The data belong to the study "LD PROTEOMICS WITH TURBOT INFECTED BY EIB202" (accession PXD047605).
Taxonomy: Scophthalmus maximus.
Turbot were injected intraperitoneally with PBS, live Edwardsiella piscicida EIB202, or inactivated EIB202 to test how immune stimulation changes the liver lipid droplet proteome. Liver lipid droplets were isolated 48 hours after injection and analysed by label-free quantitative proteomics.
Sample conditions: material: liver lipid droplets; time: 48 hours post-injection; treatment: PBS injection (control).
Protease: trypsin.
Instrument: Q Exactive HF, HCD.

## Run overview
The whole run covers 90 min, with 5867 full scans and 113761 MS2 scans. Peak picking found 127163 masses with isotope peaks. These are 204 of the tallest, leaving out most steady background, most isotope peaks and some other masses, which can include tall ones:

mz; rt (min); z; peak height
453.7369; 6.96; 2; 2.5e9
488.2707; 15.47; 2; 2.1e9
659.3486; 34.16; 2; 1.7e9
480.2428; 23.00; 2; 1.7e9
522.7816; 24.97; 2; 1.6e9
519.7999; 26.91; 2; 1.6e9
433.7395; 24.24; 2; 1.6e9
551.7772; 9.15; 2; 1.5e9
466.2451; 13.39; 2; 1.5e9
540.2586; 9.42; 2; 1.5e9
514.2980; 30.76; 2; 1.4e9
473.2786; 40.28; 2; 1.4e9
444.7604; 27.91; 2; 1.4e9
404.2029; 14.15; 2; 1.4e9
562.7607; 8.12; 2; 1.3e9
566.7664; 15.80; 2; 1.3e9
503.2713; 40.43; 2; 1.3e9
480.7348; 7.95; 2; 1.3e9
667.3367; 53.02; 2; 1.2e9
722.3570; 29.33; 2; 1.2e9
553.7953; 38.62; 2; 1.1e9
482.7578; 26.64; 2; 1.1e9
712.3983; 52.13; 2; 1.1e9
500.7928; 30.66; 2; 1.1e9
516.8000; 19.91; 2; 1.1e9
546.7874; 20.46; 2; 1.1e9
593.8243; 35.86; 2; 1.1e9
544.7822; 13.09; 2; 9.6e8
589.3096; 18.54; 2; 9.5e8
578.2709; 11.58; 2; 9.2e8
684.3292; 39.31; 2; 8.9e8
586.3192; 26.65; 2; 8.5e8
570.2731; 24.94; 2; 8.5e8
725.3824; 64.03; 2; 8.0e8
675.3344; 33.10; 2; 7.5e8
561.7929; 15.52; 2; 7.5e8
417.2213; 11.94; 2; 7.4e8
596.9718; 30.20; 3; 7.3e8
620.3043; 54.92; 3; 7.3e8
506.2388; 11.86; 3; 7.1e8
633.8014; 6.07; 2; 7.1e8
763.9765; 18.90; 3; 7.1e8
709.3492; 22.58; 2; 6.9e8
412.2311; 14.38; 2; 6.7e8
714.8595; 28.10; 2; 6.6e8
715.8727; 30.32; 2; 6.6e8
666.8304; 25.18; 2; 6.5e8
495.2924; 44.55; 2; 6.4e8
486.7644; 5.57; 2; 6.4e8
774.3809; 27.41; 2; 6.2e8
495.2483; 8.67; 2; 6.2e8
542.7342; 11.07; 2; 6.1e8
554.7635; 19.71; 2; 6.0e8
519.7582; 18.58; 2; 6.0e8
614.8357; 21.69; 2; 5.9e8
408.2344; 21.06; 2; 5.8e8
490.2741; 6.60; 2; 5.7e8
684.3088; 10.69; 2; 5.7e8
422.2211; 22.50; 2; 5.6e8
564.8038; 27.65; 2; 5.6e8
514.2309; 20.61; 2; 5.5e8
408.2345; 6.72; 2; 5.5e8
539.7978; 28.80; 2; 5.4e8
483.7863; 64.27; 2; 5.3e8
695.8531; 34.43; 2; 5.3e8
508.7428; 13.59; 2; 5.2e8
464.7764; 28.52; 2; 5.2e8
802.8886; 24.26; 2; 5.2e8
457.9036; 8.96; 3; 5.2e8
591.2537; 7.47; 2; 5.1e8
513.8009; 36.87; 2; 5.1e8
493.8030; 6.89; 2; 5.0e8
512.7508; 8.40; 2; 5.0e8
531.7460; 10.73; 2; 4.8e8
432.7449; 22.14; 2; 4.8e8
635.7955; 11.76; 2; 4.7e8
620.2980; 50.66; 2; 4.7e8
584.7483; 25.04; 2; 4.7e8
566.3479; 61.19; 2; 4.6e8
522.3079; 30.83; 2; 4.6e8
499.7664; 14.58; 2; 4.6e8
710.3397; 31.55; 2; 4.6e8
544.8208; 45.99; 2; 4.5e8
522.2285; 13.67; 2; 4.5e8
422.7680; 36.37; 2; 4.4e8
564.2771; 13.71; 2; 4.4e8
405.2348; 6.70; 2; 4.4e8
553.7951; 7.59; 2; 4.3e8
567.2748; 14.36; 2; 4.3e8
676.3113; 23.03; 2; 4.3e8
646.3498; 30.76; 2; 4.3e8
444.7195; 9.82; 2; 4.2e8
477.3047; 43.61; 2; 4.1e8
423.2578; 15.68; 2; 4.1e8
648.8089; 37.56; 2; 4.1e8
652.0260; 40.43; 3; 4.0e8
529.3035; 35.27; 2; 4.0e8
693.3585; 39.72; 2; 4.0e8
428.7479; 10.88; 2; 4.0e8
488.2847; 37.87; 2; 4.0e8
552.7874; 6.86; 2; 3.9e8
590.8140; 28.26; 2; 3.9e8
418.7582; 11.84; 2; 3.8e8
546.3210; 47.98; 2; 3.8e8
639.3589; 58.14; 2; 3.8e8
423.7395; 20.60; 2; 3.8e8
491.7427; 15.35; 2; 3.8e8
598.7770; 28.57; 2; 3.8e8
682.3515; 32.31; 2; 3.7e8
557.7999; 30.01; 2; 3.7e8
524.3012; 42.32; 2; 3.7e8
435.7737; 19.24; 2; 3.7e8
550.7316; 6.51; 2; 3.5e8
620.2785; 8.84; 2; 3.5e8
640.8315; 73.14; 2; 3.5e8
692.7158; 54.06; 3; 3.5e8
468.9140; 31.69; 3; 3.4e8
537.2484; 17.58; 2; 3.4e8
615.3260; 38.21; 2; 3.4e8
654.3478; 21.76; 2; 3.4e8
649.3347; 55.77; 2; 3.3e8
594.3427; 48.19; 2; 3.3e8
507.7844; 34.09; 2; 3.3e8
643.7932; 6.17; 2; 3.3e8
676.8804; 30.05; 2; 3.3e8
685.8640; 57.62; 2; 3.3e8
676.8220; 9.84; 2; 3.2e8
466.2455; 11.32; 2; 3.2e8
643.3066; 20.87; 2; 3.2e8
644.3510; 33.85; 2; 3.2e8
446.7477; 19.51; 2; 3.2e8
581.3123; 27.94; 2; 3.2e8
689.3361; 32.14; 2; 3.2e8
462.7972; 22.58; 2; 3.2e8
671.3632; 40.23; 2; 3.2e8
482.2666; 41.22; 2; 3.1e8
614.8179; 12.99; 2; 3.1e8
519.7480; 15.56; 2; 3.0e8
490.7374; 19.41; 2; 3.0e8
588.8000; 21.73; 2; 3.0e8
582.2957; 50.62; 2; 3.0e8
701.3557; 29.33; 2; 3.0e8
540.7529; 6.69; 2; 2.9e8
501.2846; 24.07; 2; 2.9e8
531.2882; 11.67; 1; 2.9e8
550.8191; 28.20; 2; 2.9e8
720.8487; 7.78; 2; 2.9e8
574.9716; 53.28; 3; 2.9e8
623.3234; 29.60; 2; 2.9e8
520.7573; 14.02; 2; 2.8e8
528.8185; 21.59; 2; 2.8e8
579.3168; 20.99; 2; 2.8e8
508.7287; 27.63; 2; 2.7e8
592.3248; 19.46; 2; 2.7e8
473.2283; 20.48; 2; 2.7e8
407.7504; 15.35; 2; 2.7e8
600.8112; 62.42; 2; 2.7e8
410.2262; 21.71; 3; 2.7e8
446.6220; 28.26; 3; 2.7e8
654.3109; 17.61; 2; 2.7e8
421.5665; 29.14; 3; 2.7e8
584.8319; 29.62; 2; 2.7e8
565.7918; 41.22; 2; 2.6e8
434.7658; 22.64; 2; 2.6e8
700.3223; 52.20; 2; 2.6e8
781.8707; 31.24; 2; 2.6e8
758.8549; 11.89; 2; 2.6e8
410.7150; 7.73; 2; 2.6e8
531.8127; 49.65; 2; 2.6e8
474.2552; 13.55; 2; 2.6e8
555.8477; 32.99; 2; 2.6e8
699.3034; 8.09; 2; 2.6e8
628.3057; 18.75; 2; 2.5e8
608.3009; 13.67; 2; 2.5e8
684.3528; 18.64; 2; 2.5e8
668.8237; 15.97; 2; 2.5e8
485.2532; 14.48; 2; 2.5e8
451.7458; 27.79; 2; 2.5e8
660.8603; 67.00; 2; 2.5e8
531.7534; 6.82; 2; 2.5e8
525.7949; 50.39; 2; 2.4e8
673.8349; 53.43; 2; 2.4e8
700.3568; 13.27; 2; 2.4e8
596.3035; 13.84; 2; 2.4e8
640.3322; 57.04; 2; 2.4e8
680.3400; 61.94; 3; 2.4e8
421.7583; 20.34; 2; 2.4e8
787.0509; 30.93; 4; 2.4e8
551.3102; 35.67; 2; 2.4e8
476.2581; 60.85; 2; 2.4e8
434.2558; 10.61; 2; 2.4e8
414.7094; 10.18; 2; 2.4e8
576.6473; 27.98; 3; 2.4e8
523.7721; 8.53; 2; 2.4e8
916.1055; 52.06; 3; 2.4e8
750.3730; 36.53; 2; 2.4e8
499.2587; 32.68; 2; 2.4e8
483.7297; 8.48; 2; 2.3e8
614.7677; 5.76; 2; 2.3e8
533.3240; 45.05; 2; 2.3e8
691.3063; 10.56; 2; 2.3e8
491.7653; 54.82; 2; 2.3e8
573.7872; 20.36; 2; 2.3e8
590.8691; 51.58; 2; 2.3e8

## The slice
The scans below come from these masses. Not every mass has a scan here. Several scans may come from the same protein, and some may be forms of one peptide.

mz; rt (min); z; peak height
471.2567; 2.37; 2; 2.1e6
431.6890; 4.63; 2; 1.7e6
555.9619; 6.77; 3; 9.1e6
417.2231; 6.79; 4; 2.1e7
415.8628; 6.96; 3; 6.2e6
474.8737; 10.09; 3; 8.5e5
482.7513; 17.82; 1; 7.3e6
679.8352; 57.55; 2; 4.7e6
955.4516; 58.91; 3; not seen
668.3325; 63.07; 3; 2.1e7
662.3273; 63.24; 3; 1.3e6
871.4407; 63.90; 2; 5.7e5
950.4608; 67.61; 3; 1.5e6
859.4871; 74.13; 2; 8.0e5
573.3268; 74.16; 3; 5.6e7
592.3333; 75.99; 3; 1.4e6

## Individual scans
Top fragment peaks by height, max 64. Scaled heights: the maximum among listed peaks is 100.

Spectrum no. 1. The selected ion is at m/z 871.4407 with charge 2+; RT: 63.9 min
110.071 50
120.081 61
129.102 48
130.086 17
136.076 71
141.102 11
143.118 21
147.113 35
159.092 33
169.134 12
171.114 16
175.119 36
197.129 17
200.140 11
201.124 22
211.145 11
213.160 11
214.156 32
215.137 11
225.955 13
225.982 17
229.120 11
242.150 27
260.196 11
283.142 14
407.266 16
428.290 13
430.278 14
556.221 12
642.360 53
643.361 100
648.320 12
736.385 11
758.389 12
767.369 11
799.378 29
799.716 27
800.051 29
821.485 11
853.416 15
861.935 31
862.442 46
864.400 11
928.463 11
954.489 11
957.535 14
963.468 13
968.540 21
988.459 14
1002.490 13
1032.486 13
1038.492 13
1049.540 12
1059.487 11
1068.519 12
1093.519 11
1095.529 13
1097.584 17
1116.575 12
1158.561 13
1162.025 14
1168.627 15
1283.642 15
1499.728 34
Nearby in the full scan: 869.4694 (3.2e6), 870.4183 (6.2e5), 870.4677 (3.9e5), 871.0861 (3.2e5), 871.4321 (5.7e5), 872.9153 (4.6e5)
Fragment annotation: imm(F) = 120.08, y1-H2O = 129.10, y1-NH3 = 130.09, y1 = 147.11, a2 = 214.16, b2 = 242.15, y2 = 260.20, y3 = 407.27, b5-NH3 = 556.22, y7 = 821.49, p-H2O²⁺ = 861.94, p-H2O²⁺ iso1 = 862.44, y8 = 968.54, y9 = 1097.58, y10 = 1168.63, y11 = 1283.64, y13 = 1499.73
Ranking:
1) QLSEDAEFSEVVFLK isolated at M+1, probability 99%
Protein: Thioredoxin domain-containing protein (F2P81_018309, A0A6A4SE91)

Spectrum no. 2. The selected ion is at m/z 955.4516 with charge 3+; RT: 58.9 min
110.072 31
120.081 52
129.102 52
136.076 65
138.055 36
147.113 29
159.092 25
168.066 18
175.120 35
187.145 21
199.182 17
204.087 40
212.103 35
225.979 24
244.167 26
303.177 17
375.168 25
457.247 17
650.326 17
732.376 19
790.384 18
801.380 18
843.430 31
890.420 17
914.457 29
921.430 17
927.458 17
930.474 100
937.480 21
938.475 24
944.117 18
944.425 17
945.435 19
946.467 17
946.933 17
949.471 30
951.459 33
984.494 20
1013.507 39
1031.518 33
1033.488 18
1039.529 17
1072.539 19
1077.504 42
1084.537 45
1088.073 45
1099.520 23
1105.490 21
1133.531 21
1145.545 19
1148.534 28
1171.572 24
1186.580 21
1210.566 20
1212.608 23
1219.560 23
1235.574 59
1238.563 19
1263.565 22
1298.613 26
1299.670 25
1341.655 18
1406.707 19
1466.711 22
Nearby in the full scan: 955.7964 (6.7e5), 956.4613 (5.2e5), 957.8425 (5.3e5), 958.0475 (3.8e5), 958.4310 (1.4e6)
Fragment annotation: imm(F) = 120.08, y1-H2O = 129.10, imm(Y) = 136.08, y1 = 147.11, y3 = 457.25, b12²⁺ = 650.33, y5 = 732.38, b8 = 914.46, y7 = 930.47, b9 = 1013.51, y18²⁺ = 1033.49, y8 = 1077.50, b10 = 1084.54, y9 = 1148.53, b11 = 1212.61, y10 = 1235.57
Ranking:
1) LDIDKVDDVAQSC(cam)GISAM(ox)PTFQFYK, probability 99%
Protein: Thioredoxin domain-containing protein (F2P81_018309, A0A6A4SE91)

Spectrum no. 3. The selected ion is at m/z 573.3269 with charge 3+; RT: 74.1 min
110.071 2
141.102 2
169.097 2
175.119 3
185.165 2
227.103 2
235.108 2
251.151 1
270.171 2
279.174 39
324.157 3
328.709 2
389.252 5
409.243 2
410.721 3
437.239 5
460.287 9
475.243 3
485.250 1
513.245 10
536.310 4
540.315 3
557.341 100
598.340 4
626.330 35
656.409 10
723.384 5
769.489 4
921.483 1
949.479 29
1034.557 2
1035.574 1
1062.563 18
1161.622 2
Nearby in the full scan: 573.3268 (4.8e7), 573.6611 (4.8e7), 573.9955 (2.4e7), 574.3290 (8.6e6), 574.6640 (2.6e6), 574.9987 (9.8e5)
Fragment annotation: imm(H) = 110.07, int(PA-CO) = 141.10, int(PA) = 169.10, y1 = 175.12, int(PE) = 227.10, a2 = 235.11, int(LH) = 251.15, y5-H2O²⁺ = 270.17, y5²⁺ = 279.17, int(PPE) = 324.16, y6²⁺ = 328.71, y3 = 389.25, b7²⁺ = 410.72, int(LPPE) = 437.24, y4 = 460.29, b8²⁺ = 475.24, a4 = 485.25, b4 = 513.25, int(PPEIV) = 536.31, y5-NH3 = 540.32, y5 = 557.34, a5 = 598.34, b5 = 626.33, y6 = 656.41, b6 = 723.38, y7 = 769.49, a8 = 921.48, b8 = 949.48, b9 = 1062.56, b10 = 1161.62
Ranking:
1) DFLHLPPEIVPATLR, probability 99%
Protein: Ribosomal protein S10 (rps10, A0A2U9BFT8)

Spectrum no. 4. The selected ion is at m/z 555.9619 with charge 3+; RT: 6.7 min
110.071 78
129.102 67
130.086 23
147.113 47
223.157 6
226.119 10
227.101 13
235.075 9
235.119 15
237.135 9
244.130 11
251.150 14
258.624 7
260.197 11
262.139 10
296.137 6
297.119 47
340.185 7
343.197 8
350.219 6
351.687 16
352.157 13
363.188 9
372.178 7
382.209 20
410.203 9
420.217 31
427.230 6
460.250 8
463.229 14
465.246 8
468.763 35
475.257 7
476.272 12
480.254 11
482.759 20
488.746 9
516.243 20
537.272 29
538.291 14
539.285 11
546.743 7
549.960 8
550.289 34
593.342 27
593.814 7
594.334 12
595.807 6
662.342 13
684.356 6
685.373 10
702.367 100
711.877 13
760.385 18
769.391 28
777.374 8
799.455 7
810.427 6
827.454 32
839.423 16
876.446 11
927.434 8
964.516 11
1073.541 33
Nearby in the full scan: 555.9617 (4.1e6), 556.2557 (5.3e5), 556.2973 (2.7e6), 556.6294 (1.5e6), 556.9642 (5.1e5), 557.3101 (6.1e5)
Fragment annotation: imm(H) = 110.07, y1-H2O = 129.10, y1-NH3 = 130.09, y1 = 147.11, int(HL-CO) = 223.16, b2-H2O = 226.12, b2-NH3 = 227.10, int(PH) = 235.12, int(VH) = 237.14, b2 = 244.13, int(HL) = 251.15, y2 = 262.14, int(PEL) = 340.19, b3 = 343.20, int(VHL) = 350.22, y6²⁺ = 351.69, y3 = 363.19, int(PHH) = 372.18, y7²⁺ = 420.22, b4-NH3 = 463.23, int(DVHL) = 465.25, y4 = 476.27, b4 = 480.25, b8²⁺ = 482.76, y8²⁺ = 488.75, y9²⁺ = 537.27, p-H2O³⁺ = 549.96, p-NH3³⁺ = 550.29, b5 = 593.34, y10²⁺ = 593.81, b10²⁺ = 595.81, y11²⁺ = 662.34, y6-H2O = 684.36, y6 = 702.37, y12²⁺ = 711.88, b13²⁺ = 760.39, y13²⁺ = 769.39, a7 = 799.46, b7-NH3 = 810.43, b7 = 827.45, y7 = 839.42, b8 = 964.52, y9 = 1073.54
Ranking:
1) KDVHLPHHPELTDK, probability 99%
Protein: Ribosomal protein S10 (rps10, A0A2U9BFT8)

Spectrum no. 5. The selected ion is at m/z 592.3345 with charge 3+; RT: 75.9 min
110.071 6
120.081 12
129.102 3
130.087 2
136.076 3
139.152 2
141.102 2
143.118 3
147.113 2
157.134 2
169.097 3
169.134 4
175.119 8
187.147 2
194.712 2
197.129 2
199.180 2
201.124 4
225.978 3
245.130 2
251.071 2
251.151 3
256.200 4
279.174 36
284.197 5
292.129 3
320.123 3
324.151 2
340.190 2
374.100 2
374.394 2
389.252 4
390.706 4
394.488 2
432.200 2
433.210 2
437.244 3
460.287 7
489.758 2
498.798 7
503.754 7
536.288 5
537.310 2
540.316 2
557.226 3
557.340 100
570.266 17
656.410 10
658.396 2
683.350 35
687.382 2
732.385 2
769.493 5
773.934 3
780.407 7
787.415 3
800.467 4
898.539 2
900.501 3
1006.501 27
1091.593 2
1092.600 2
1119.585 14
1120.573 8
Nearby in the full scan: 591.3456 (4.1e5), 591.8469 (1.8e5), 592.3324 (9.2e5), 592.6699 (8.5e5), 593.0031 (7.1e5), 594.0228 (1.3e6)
Compared with scan 3, this peptide measures about 57.02 Da heavier. Shared peaks include scan 3's y1, y3, y4, y5, y5²⁺, y6 and y7. Shifted by that mass, divided by the ion's charge: scan 3's b4 to 570.27, b5 to 683.35, b6 to 780.41, b8 to 1006.50, b8²⁺ to 503.75.
Fragment annotation: imm(H) = 110.07, imm(F) = 120.08, int(PA-CO) = 141.10, int(PA) = 169.10, int(VP-CO) = 169.13, y1 = 175.12, int(VP) = 197.13, int(LH) = 251.15, y5²⁺ = 279.17, a2 = 292.13, b2 = 320.12, y3 = 389.25, b6²⁺ = 390.71, b3 = 433.21, y4 = 460.29, b8²⁺ = 503.75, y5-NH3 = 540.32, y5 = 557.34, b4 = 570.27, y6 = 656.41, b5 = 683.35, y7 = 769.49, b6 = 780.41, y8 = 898.54, b8 = 1006.50, a9 = 1091.59, a9 iso1 = 1092.60, b9 = 1119.59
Ranking:
1) (cam)-DFLHLPPEIVPATLR, probability 65%
2) D(cam)FLHLPPEIVPATLR, probability 5%
Same sequence; the site is what is uncertain.
Protein: Ribosomal protein S10 (rps10, A0A2U9BFT8), if the peptide is right

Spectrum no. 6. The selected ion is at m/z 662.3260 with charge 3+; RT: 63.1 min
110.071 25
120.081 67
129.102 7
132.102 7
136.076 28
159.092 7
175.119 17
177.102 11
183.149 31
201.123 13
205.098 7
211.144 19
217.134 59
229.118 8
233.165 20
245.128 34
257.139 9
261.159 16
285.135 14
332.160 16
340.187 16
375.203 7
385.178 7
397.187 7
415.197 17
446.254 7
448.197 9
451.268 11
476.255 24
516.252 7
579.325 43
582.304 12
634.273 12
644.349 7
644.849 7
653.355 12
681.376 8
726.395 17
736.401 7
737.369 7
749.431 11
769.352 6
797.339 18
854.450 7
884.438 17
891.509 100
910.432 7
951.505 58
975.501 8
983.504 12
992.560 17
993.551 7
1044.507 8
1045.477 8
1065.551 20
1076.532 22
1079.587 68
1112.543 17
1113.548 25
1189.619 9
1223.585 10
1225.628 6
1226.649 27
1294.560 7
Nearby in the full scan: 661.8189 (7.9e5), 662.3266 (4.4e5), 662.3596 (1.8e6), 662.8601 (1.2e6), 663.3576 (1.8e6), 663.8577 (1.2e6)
Fragment annotation: imm(H) = 110.07, imm(F) = 120.08, imm(Y) = 136.08, imm(W) = 159.09, y1 = 175.12, a2 = 257.14, b2 = 285.14, b3 = 448.20, y3 = 451.27, y4 = 579.33, b4 = 634.27, y6 = 749.43, b5 = 797.34, b6 = 910.43, y8-NH3 = 975.50
Ranking:
1) HFYWYLT(-h2o)NEGIQYLR, probability 80%
2) HFYWYLTNE(-h2o)GIQYLR, probability 5%
Same sequence; the site is what is uncertain.
Protein: Ribosomal protein S10 (rps10, A0A2U9BFT8)

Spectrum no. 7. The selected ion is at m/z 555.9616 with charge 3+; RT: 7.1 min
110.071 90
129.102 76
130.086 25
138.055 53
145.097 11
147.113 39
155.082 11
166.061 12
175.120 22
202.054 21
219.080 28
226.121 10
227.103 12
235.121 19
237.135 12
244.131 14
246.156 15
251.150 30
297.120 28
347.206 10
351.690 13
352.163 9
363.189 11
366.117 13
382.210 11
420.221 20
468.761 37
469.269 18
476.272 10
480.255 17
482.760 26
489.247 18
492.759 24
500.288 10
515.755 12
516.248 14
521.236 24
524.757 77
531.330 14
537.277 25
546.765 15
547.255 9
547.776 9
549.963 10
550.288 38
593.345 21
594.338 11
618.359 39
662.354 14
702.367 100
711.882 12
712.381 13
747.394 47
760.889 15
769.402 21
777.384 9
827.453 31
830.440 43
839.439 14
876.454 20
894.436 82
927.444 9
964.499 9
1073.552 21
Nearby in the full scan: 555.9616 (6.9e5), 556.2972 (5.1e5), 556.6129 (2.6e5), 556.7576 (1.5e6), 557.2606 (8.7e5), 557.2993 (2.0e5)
Same precursor as scan 4 and at about the same time. Recurring here: scan 4's y6²⁺, y7, y7²⁺, y9, y9²⁺, y11²⁺, y12²⁺ and y13²⁺.
Fragment annotation: imm(H) = 110.07, y1-H2O = 129.10, y1-NH3 = 130.09, y1 = 147.11, b2-H2O = 226.12, b2-NH3 = 227.10, b2 = 244.13, y6²⁺ = 351.69, int(DVH) = 352.16, y3 = 363.19, y7²⁺ = 420.22, y4 = 476.27, b4 = 480.26, b8²⁺ = 482.76, y9²⁺ = 537.28, p-H2O³⁺ = 549.96, p-NH3³⁺ = 550.29, b5 = 593.35, y11²⁺ = 662.35, y6 = 702.37, y12²⁺ = 711.88, y12²⁺ iso1 = 712.38, y13-NH3²⁺ = 760.89, y13²⁺ = 769.40, b7 = 827.45, y7 = 839.44, b8 = 964.50, y9 = 1073.55
Ranking:
1) KDVHLPHHPELTDK, probability 99%
Protein: Ribosomal protein S10 (rps10, A0A2U9BFT8)

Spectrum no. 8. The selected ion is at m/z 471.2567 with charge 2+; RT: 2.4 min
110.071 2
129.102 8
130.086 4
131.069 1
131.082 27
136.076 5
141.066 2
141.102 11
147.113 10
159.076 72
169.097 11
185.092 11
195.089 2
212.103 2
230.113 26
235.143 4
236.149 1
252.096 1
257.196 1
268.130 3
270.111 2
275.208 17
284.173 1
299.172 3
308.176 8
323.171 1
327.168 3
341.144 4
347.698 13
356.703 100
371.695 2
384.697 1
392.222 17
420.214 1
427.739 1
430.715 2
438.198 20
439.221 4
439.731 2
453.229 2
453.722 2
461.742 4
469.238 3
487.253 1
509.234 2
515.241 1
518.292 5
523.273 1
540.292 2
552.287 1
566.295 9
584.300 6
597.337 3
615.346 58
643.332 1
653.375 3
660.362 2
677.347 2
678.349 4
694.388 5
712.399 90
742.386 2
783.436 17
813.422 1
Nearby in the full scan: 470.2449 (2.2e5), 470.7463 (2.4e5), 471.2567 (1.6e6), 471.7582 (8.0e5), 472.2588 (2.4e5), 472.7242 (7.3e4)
Fragment annotation: y1-H2O = 129.10, y1-NH3 = 130.09, a2 = 131.08, b2-H2O = 141.07, int(AP-CO) = 141.10, y1 = 147.11, b2 = 159.08, int(AP) = 169.10, b3-H2O = 212.10, b3 = 230.11, y2-H2O = 257.20, y2 = 275.21, y6-H2O²⁺ = 299.17, y6²⁺ = 308.18, int(APPG) = 323.17, b4 = 327.17, int(PGAD) = 341.14, y7-H2O²⁺ = 347.70, y7²⁺ = 356.70, y8²⁺ = 392.22, y9²⁺ = 427.74, int(PPGAD) = 438.20, int(PGADK) = 469.24, y5 = 518.29, int(PPGADK) = 566.30, y6-H2O = 597.34, y6 = 615.35, y7-H2O = 694.39, y7 = 712.40, y8 = 783.44
Ranking:
1) SAAPPGADKK, probability 99%
Protein: Ribosomal protein S10 (rps10, A0A2U9BFT8)

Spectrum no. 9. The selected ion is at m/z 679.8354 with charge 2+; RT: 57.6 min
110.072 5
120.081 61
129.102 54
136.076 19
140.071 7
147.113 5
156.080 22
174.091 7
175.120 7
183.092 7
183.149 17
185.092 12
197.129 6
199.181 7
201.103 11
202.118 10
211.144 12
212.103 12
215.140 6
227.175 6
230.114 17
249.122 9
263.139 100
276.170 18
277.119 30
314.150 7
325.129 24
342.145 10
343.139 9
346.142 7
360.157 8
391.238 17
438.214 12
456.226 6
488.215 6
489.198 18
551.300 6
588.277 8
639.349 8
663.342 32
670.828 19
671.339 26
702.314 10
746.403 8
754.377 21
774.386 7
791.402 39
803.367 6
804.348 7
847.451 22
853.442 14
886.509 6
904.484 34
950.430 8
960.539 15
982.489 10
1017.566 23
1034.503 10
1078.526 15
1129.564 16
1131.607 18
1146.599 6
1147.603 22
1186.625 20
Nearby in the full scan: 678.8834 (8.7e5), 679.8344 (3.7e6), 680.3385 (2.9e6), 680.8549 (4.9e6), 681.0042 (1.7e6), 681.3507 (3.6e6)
Fragment annotation: none
Ranking: not identified

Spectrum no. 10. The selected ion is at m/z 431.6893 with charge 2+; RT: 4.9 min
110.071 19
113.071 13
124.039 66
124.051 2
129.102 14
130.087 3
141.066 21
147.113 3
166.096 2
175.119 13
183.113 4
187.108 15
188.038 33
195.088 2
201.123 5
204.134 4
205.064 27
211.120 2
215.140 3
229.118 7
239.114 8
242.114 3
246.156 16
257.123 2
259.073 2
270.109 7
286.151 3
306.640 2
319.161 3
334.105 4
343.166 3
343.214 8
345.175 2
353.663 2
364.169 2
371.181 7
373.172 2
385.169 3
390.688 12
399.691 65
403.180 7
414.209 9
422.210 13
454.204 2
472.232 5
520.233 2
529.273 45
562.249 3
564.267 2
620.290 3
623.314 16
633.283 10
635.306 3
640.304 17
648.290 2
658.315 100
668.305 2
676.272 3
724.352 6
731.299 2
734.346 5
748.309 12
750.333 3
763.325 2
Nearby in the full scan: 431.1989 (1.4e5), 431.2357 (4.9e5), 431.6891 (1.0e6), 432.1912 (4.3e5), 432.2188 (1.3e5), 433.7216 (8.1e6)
Fragment annotation: b2-CH4SO = 141.07, y2 = 187.11, b2 = 205.06, b3-CH4SO = 270.11, b3 = 334.11, y7-CH4SO²⁺ = 371.18, p-CH4SO²⁺ = 399.69, y7²⁺ = 403.18, y5 = 529.27, y6-H2O = 640.30, y6 = 658.32, b6 = 676.27
Ranking:
1) GM(ox)EGERPA, probability 99%
Protein: Ribosomal protein S10 (rps10, A0A2U9BFT8)

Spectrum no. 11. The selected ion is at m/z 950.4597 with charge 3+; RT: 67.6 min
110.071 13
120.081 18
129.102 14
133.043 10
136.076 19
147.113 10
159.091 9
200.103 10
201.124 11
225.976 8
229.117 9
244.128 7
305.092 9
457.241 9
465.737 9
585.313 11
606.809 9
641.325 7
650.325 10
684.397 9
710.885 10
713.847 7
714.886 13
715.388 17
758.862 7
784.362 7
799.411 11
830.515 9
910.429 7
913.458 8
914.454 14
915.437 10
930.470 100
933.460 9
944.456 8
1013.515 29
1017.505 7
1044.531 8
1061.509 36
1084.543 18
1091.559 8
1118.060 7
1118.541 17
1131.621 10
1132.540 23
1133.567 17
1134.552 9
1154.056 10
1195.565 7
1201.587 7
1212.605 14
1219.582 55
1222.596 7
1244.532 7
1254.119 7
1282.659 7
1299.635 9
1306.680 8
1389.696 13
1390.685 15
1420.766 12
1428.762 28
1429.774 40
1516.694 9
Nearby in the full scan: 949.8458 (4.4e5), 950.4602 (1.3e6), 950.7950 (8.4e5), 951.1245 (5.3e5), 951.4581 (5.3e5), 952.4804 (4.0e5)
Fragment annotation: imm(F) = 120.08, y1-H2O = 129.10, imm(C(cam)) = 133.04, imm(Y) = 136.08, y1 = 147.11, int(AQ) = 200.10, a2 = 201.12, b2 = 229.12, int(DK) = 244.13, int(SC(cam)G) = 305.09, y3 = 457.24, y7²⁺ = 465.74, b5 = 585.31, b11²⁺ = 606.81, b12-H2O²⁺ = 641.33, b12²⁺ = 650.33, b6 = 684.40, b14²⁺ = 758.86, int(PTFQFY) = 784.36, b7 = 799.41, y7-NH3 = 913.46, b8 = 914.45, y7 = 930.47, p-NH3³⁺ = 944.46, b9 = 1013.52, y8 = 1061.51, b10 = 1084.54, y9 = 1132.54, b11-NH3 = 1195.57, y10-H2O = 1201.59, b11 = 1212.61, y10 = 1219.58, b12 = 1299.64, y12 = 1389.70, b14 = 1516.69
Ranking:
1) LDIDKVDDVAQSC(cam)GISAMPTFQFYK isolated at M+1, probability 99%
Protein: Thioredoxin domain-containing protein (F2P81_018309, A0A6A4SE91)

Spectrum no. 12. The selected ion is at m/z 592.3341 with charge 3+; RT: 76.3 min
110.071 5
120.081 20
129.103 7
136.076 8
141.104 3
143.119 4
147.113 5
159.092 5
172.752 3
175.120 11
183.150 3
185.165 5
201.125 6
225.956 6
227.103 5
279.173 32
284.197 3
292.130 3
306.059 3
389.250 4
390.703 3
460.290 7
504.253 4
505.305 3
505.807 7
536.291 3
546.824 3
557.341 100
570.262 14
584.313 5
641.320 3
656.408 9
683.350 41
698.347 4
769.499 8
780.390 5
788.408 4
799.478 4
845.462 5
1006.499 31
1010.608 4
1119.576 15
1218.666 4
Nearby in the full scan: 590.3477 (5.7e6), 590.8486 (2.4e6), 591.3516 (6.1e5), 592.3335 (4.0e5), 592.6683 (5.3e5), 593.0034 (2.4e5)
Fragment annotation: imm(H) = 110.07, imm(F) = 120.08, y1 = 175.12, int(PE) = 227.10, y5²⁺ = 279.17, a2 = 292.13, y3 = 389.25, b6²⁺ = 390.70, y4 = 460.29, y10²⁺ = 546.82, y5 = 557.34, b4 = 570.26, y6 = 656.41, b5 = 683.35, y7 = 769.50, b6 = 780.39, b8 = 1006.50, b9 = 1119.58, b10 = 1218.67
Ranking:
1) (cam)-DFLHLPPEIVPATLR, probability 35%
2) DFLH(cam)LPPEIVPATLR, probability 30%
Same sequence; the site is what is uncertain.
Protein: Ribosomal protein S10 (rps10, A0A2U9BFT8), if the peptide is right

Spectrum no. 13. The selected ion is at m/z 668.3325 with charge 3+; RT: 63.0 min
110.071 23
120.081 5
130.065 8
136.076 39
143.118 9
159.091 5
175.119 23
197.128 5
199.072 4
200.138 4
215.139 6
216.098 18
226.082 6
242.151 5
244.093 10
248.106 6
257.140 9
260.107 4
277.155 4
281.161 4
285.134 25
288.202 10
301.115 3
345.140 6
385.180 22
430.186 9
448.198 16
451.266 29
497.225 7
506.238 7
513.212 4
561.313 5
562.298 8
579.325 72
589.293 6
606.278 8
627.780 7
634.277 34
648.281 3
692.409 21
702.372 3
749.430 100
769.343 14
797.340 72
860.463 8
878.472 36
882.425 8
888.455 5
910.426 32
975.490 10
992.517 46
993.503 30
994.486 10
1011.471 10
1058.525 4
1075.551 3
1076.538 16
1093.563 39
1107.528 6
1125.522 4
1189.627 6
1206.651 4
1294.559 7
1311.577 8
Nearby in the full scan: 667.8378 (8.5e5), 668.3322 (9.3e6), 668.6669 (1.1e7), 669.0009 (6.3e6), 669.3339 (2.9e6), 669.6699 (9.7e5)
Fragment annotation: imm(H) = 110.07, imm(F) = 120.08, imm(Y) = 136.08, imm(W) = 159.09, y1 = 175.12, int(LT-H2O) = 197.13, int(LT) = 215.14, int(TN) = 216.10, int(NE-H2O) = 226.08, int(IQ) = 242.15, int(NE) = 244.09, a2 = 257.14, int(YL) = 277.16, b2 = 285.13, y2 = 288.20, int(NEG) = 301.12, int(TNE) = 345.14, b3-H2O = 430.19, b3 = 448.20, y3 = 451.27, b7²⁺ = 506.24, int(YWY) = 513.21, y4-H2O = 561.31, y4-NH3 = 562.30, y4 = 579.33, a4 = 606.28, b9²⁺ = 627.78, b4 = 634.28, y5 = 692.41, y6 = 749.43, a5 = 769.34, b5 = 797.34, y7-H2O = 860.46, y7 = 878.47, a6 = 882.43, b6 = 910.43, y8-NH3 = 975.49, y8 = 992.52, b7 = 1011.47, y9-H2O = 1075.55, y9-NH3 = 1076.54, y9 = 1093.56, b8 = 1125.52, y10-NH3 = 1189.63, y10 = 1206.65, b10-NH3 = 1294.56, b10 = 1311.58
Ranking:
1) HFYWYLTNEGIQYLR, probability 99%
Protein: Ribosomal protein S10 (rps10, A0A2U9BFT8)

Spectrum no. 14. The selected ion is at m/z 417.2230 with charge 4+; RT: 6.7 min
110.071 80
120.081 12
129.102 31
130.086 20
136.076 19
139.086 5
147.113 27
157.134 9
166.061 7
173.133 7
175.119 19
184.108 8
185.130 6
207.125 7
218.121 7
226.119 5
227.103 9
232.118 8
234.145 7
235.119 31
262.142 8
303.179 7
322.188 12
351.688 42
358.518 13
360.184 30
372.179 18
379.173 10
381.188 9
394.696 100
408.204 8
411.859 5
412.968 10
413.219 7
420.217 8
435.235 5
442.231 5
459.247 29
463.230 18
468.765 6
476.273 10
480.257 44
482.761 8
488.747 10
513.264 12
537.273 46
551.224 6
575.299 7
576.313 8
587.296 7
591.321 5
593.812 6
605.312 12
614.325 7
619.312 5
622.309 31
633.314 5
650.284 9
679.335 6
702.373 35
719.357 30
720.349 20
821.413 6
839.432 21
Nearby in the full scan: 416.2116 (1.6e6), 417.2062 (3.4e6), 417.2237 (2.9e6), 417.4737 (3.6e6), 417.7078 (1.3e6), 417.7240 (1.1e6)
Same neutral mass as scan 7, at another charge and at about the same time. Recurring here: that scan's b8²⁺, y1, y4, y6, y6²⁺, y7, y7²⁺ and y9²⁺.
Fragment annotation: imm(H) = 110.07, y1-H2O = 129.10, y1-NH3 = 130.09, y1 = 147.11, int(PH-CO) = 207.13, b2-H2O = 226.12, b2-NH3 = 227.10, b4-NH3²⁺ = 232.12, int(PH) = 235.12, y2 = 262.14, y6²⁺ = 351.69, y9³⁺ = 358.52, int(PHH) = 372.18, p-NH3⁴⁺ = 412.97, p-NH3⁴⁺ iso1 = 413.22, y7²⁺ = 420.22, b11³⁺ = 435.24, y4-NH3 = 459.25, b4-NH3 = 463.23, y4 = 476.27, b4 = 480.26, b8²⁺ = 482.76, y8²⁺ = 488.75, y13³⁺ = 513.26, y9²⁺ = 537.27, b5-NH3 = 576.31, y10²⁺ = 593.81, y5 = 605.31, y6 = 702.37, y7-H2O = 821.41, y7 = 839.43
Ranking:
1) KDVHLPHHPELTDK, probability 99%
Protein: Ribosomal protein S10 (rps10, A0A2U9BFT8)

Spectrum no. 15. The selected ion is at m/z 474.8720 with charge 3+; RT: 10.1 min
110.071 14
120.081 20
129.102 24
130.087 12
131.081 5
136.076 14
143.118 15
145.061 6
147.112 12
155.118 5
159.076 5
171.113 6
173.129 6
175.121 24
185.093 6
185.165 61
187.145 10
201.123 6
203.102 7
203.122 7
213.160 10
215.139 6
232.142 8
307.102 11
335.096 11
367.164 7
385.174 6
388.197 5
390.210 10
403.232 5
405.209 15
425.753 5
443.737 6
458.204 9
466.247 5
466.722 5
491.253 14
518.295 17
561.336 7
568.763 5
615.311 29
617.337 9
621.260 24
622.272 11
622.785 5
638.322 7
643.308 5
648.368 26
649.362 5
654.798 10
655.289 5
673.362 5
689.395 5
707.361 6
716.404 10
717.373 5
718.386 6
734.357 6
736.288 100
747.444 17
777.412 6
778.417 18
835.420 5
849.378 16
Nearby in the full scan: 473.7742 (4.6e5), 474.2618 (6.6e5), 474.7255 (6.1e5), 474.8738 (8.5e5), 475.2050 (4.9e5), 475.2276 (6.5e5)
Fragment annotation: imm(H) = 110.07, imm(F) = 120.08, a2 = 145.06, y1 = 175.12, y7²⁺ = 388.20, y4 = 390.21, y5 = 491.25, y10²⁺ = 568.76, y6 = 638.32
Ranking:
1) N(deam)GNM(ox)VDHFTGASR, probability 60%
2) NGN(deam)M(ox)VDHFTGASR, probability 20%
Same sequence; the site is what is uncertain.
Protein: Thioredoxin domain-containing protein (F2P81_018309, A0A6A4SE91), if the peptide is right

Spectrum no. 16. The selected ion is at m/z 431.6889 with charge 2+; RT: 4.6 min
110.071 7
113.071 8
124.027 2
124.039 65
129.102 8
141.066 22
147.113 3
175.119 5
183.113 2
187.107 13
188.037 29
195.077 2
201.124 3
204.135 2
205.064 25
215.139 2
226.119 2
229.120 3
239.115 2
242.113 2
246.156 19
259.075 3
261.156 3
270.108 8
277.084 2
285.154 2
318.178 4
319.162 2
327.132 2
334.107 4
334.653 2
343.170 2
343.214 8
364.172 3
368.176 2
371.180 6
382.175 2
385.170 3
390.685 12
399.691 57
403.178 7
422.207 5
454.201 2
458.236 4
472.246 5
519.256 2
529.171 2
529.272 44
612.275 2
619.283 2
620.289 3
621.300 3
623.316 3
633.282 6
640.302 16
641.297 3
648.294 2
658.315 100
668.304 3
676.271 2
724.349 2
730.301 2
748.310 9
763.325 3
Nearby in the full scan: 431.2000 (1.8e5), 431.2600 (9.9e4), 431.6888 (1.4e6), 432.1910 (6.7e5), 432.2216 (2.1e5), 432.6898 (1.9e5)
The same precursor as scan 10 and at about the same time. The peaks in common include scan 10's b2, b3, b6, y2, y5, y6 and y7²⁺.
Fragment annotation: b2-CH4SO = 141.07, y2 = 187.11, b2 = 205.06, b3-CH4SO = 270.11, b4-CH4SO = 327.13, b3 = 334.11, int(GER) = 343.17, y7-CH4SO²⁺ = 371.18, p-CH4SO²⁺ = 399.69, y7²⁺ = 403.18, y4 = 472.25, y5 = 529.27, b6-CH4SO = 612.28, y6-H2O = 640.30, y6 = 658.32, b6 = 676.27
Ranking:
1) GM(ox)EGERPA, probability 99%
Protein: Ribosomal protein S10 (rps10, A0A2U9BFT8)

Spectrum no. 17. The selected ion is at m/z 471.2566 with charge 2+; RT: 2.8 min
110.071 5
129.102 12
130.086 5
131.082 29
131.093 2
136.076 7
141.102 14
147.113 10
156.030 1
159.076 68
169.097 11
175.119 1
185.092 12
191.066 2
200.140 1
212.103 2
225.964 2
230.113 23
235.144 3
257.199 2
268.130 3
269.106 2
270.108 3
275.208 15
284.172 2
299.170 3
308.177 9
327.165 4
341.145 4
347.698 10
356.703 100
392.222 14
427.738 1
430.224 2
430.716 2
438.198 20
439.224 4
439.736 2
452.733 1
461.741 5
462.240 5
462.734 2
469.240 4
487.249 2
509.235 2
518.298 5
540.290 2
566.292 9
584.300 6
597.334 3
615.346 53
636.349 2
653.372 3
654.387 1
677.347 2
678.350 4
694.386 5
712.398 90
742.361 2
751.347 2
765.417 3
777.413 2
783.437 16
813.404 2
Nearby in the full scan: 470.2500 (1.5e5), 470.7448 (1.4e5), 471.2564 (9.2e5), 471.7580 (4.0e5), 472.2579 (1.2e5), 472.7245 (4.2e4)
The same precursor as scan 8 and at about the same time. Shared peaks include that scan's y5, y6, y6²⁺, y7, y7²⁺, y8, y8²⁺ and y9²⁺.
Fragment annotation: y1-H2O = 129.10, y1-NH3 = 130.09, a2 = 131.08, int(AP-CO) = 141.10, y1 = 147.11, b2 = 159.08, int(AP) = 169.10, b3-H2O = 212.10, b3 = 230.11, y2-H2O = 257.20, y2 = 275.21, y6-H2O²⁺ = 299.17, y6²⁺ = 308.18, b4 = 327.17, int(PGAD) = 341.15, y7-H2O²⁺ = 347.70, y7²⁺ = 356.70, y8²⁺ = 392.22, y9²⁺ = 427.74, int(PPGAD) = 438.20, int(PGADK) = 469.24, y5 = 518.30, int(PPGADK) = 566.29, y6-H2O = 597.33, y6 = 615.35, y7-H2O = 694.39, y7 = 712.40, y8 = 783.44
Ranking:
1) SAAPPGADKK, probability 99%
Protein: Ribosomal protein S10 (rps10, A0A2U9BFT8)

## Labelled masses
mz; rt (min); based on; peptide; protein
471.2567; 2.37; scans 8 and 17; SAAPPGADKK; rps10
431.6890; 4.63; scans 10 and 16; GM(ox)EGERPA; rps10
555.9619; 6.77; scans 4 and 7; KDVHLPHHPELTDK; rps10
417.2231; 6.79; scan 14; KDVHLPHHPELTDK; rps10
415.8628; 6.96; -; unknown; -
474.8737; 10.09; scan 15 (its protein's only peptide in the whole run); N(deam)GNM(ox)VDHFTGASR (uncertain); Thioredoxin domain-containing protein (A0A6A4SE91), if the peptide is right (rests on one peptide)
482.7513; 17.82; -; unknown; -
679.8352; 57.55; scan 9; unknown; -
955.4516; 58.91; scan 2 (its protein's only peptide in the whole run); LDIDKVDDVAQSC(cam)GISAM(ox)PTFQFYK; Thioredoxin domain-containing protein (A0A6A4SE91) (rests on one peptide)
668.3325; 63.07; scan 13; HFYWYLTNEGIQYLR; rps10
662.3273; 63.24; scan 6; HFYWYLT(-h2o)NEGIQYLR (site uncertain); rps10
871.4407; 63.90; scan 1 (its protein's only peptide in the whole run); QLSEDAEFSEVVFLK isolated at M+1; Thioredoxin domain-containing protein (A0A6A4SE91) (rests on one peptide)
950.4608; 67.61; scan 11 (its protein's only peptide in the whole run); LDIDKVDDVAQSC(cam)GISAMPTFQFYK isolated at M+1; Thioredoxin domain-containing protein (A0A6A4SE91) (rests on one peptide)
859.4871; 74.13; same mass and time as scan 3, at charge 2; DFLHLPPEIVPATLR; rps10
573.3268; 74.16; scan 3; DFLHLPPEIVPATLR; rps10
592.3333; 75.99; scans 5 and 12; (cam)-DFLHLPPEIVPATLR (uncertain); rps10, if the peptide is right

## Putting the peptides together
- Scans 1, 2 and 11: 2 peptides of Thioredoxin domain-containing protein (F2P81_018309, A0A6A4SE91). These scans cover residues 81-120 of its 254 residues. Scan 15 may belong here too.
- Scans 3, 4, 6, 7, 8, 10, 13, 14, 16 and 17: 5 peptides of Ribosomal protein S10 (rps10, A0A2U9BFT8). These scans cover residues 25-38, 66-95, 109-116 and 131-140 of its 166 residues. Scans 5 and 12 may belong here too.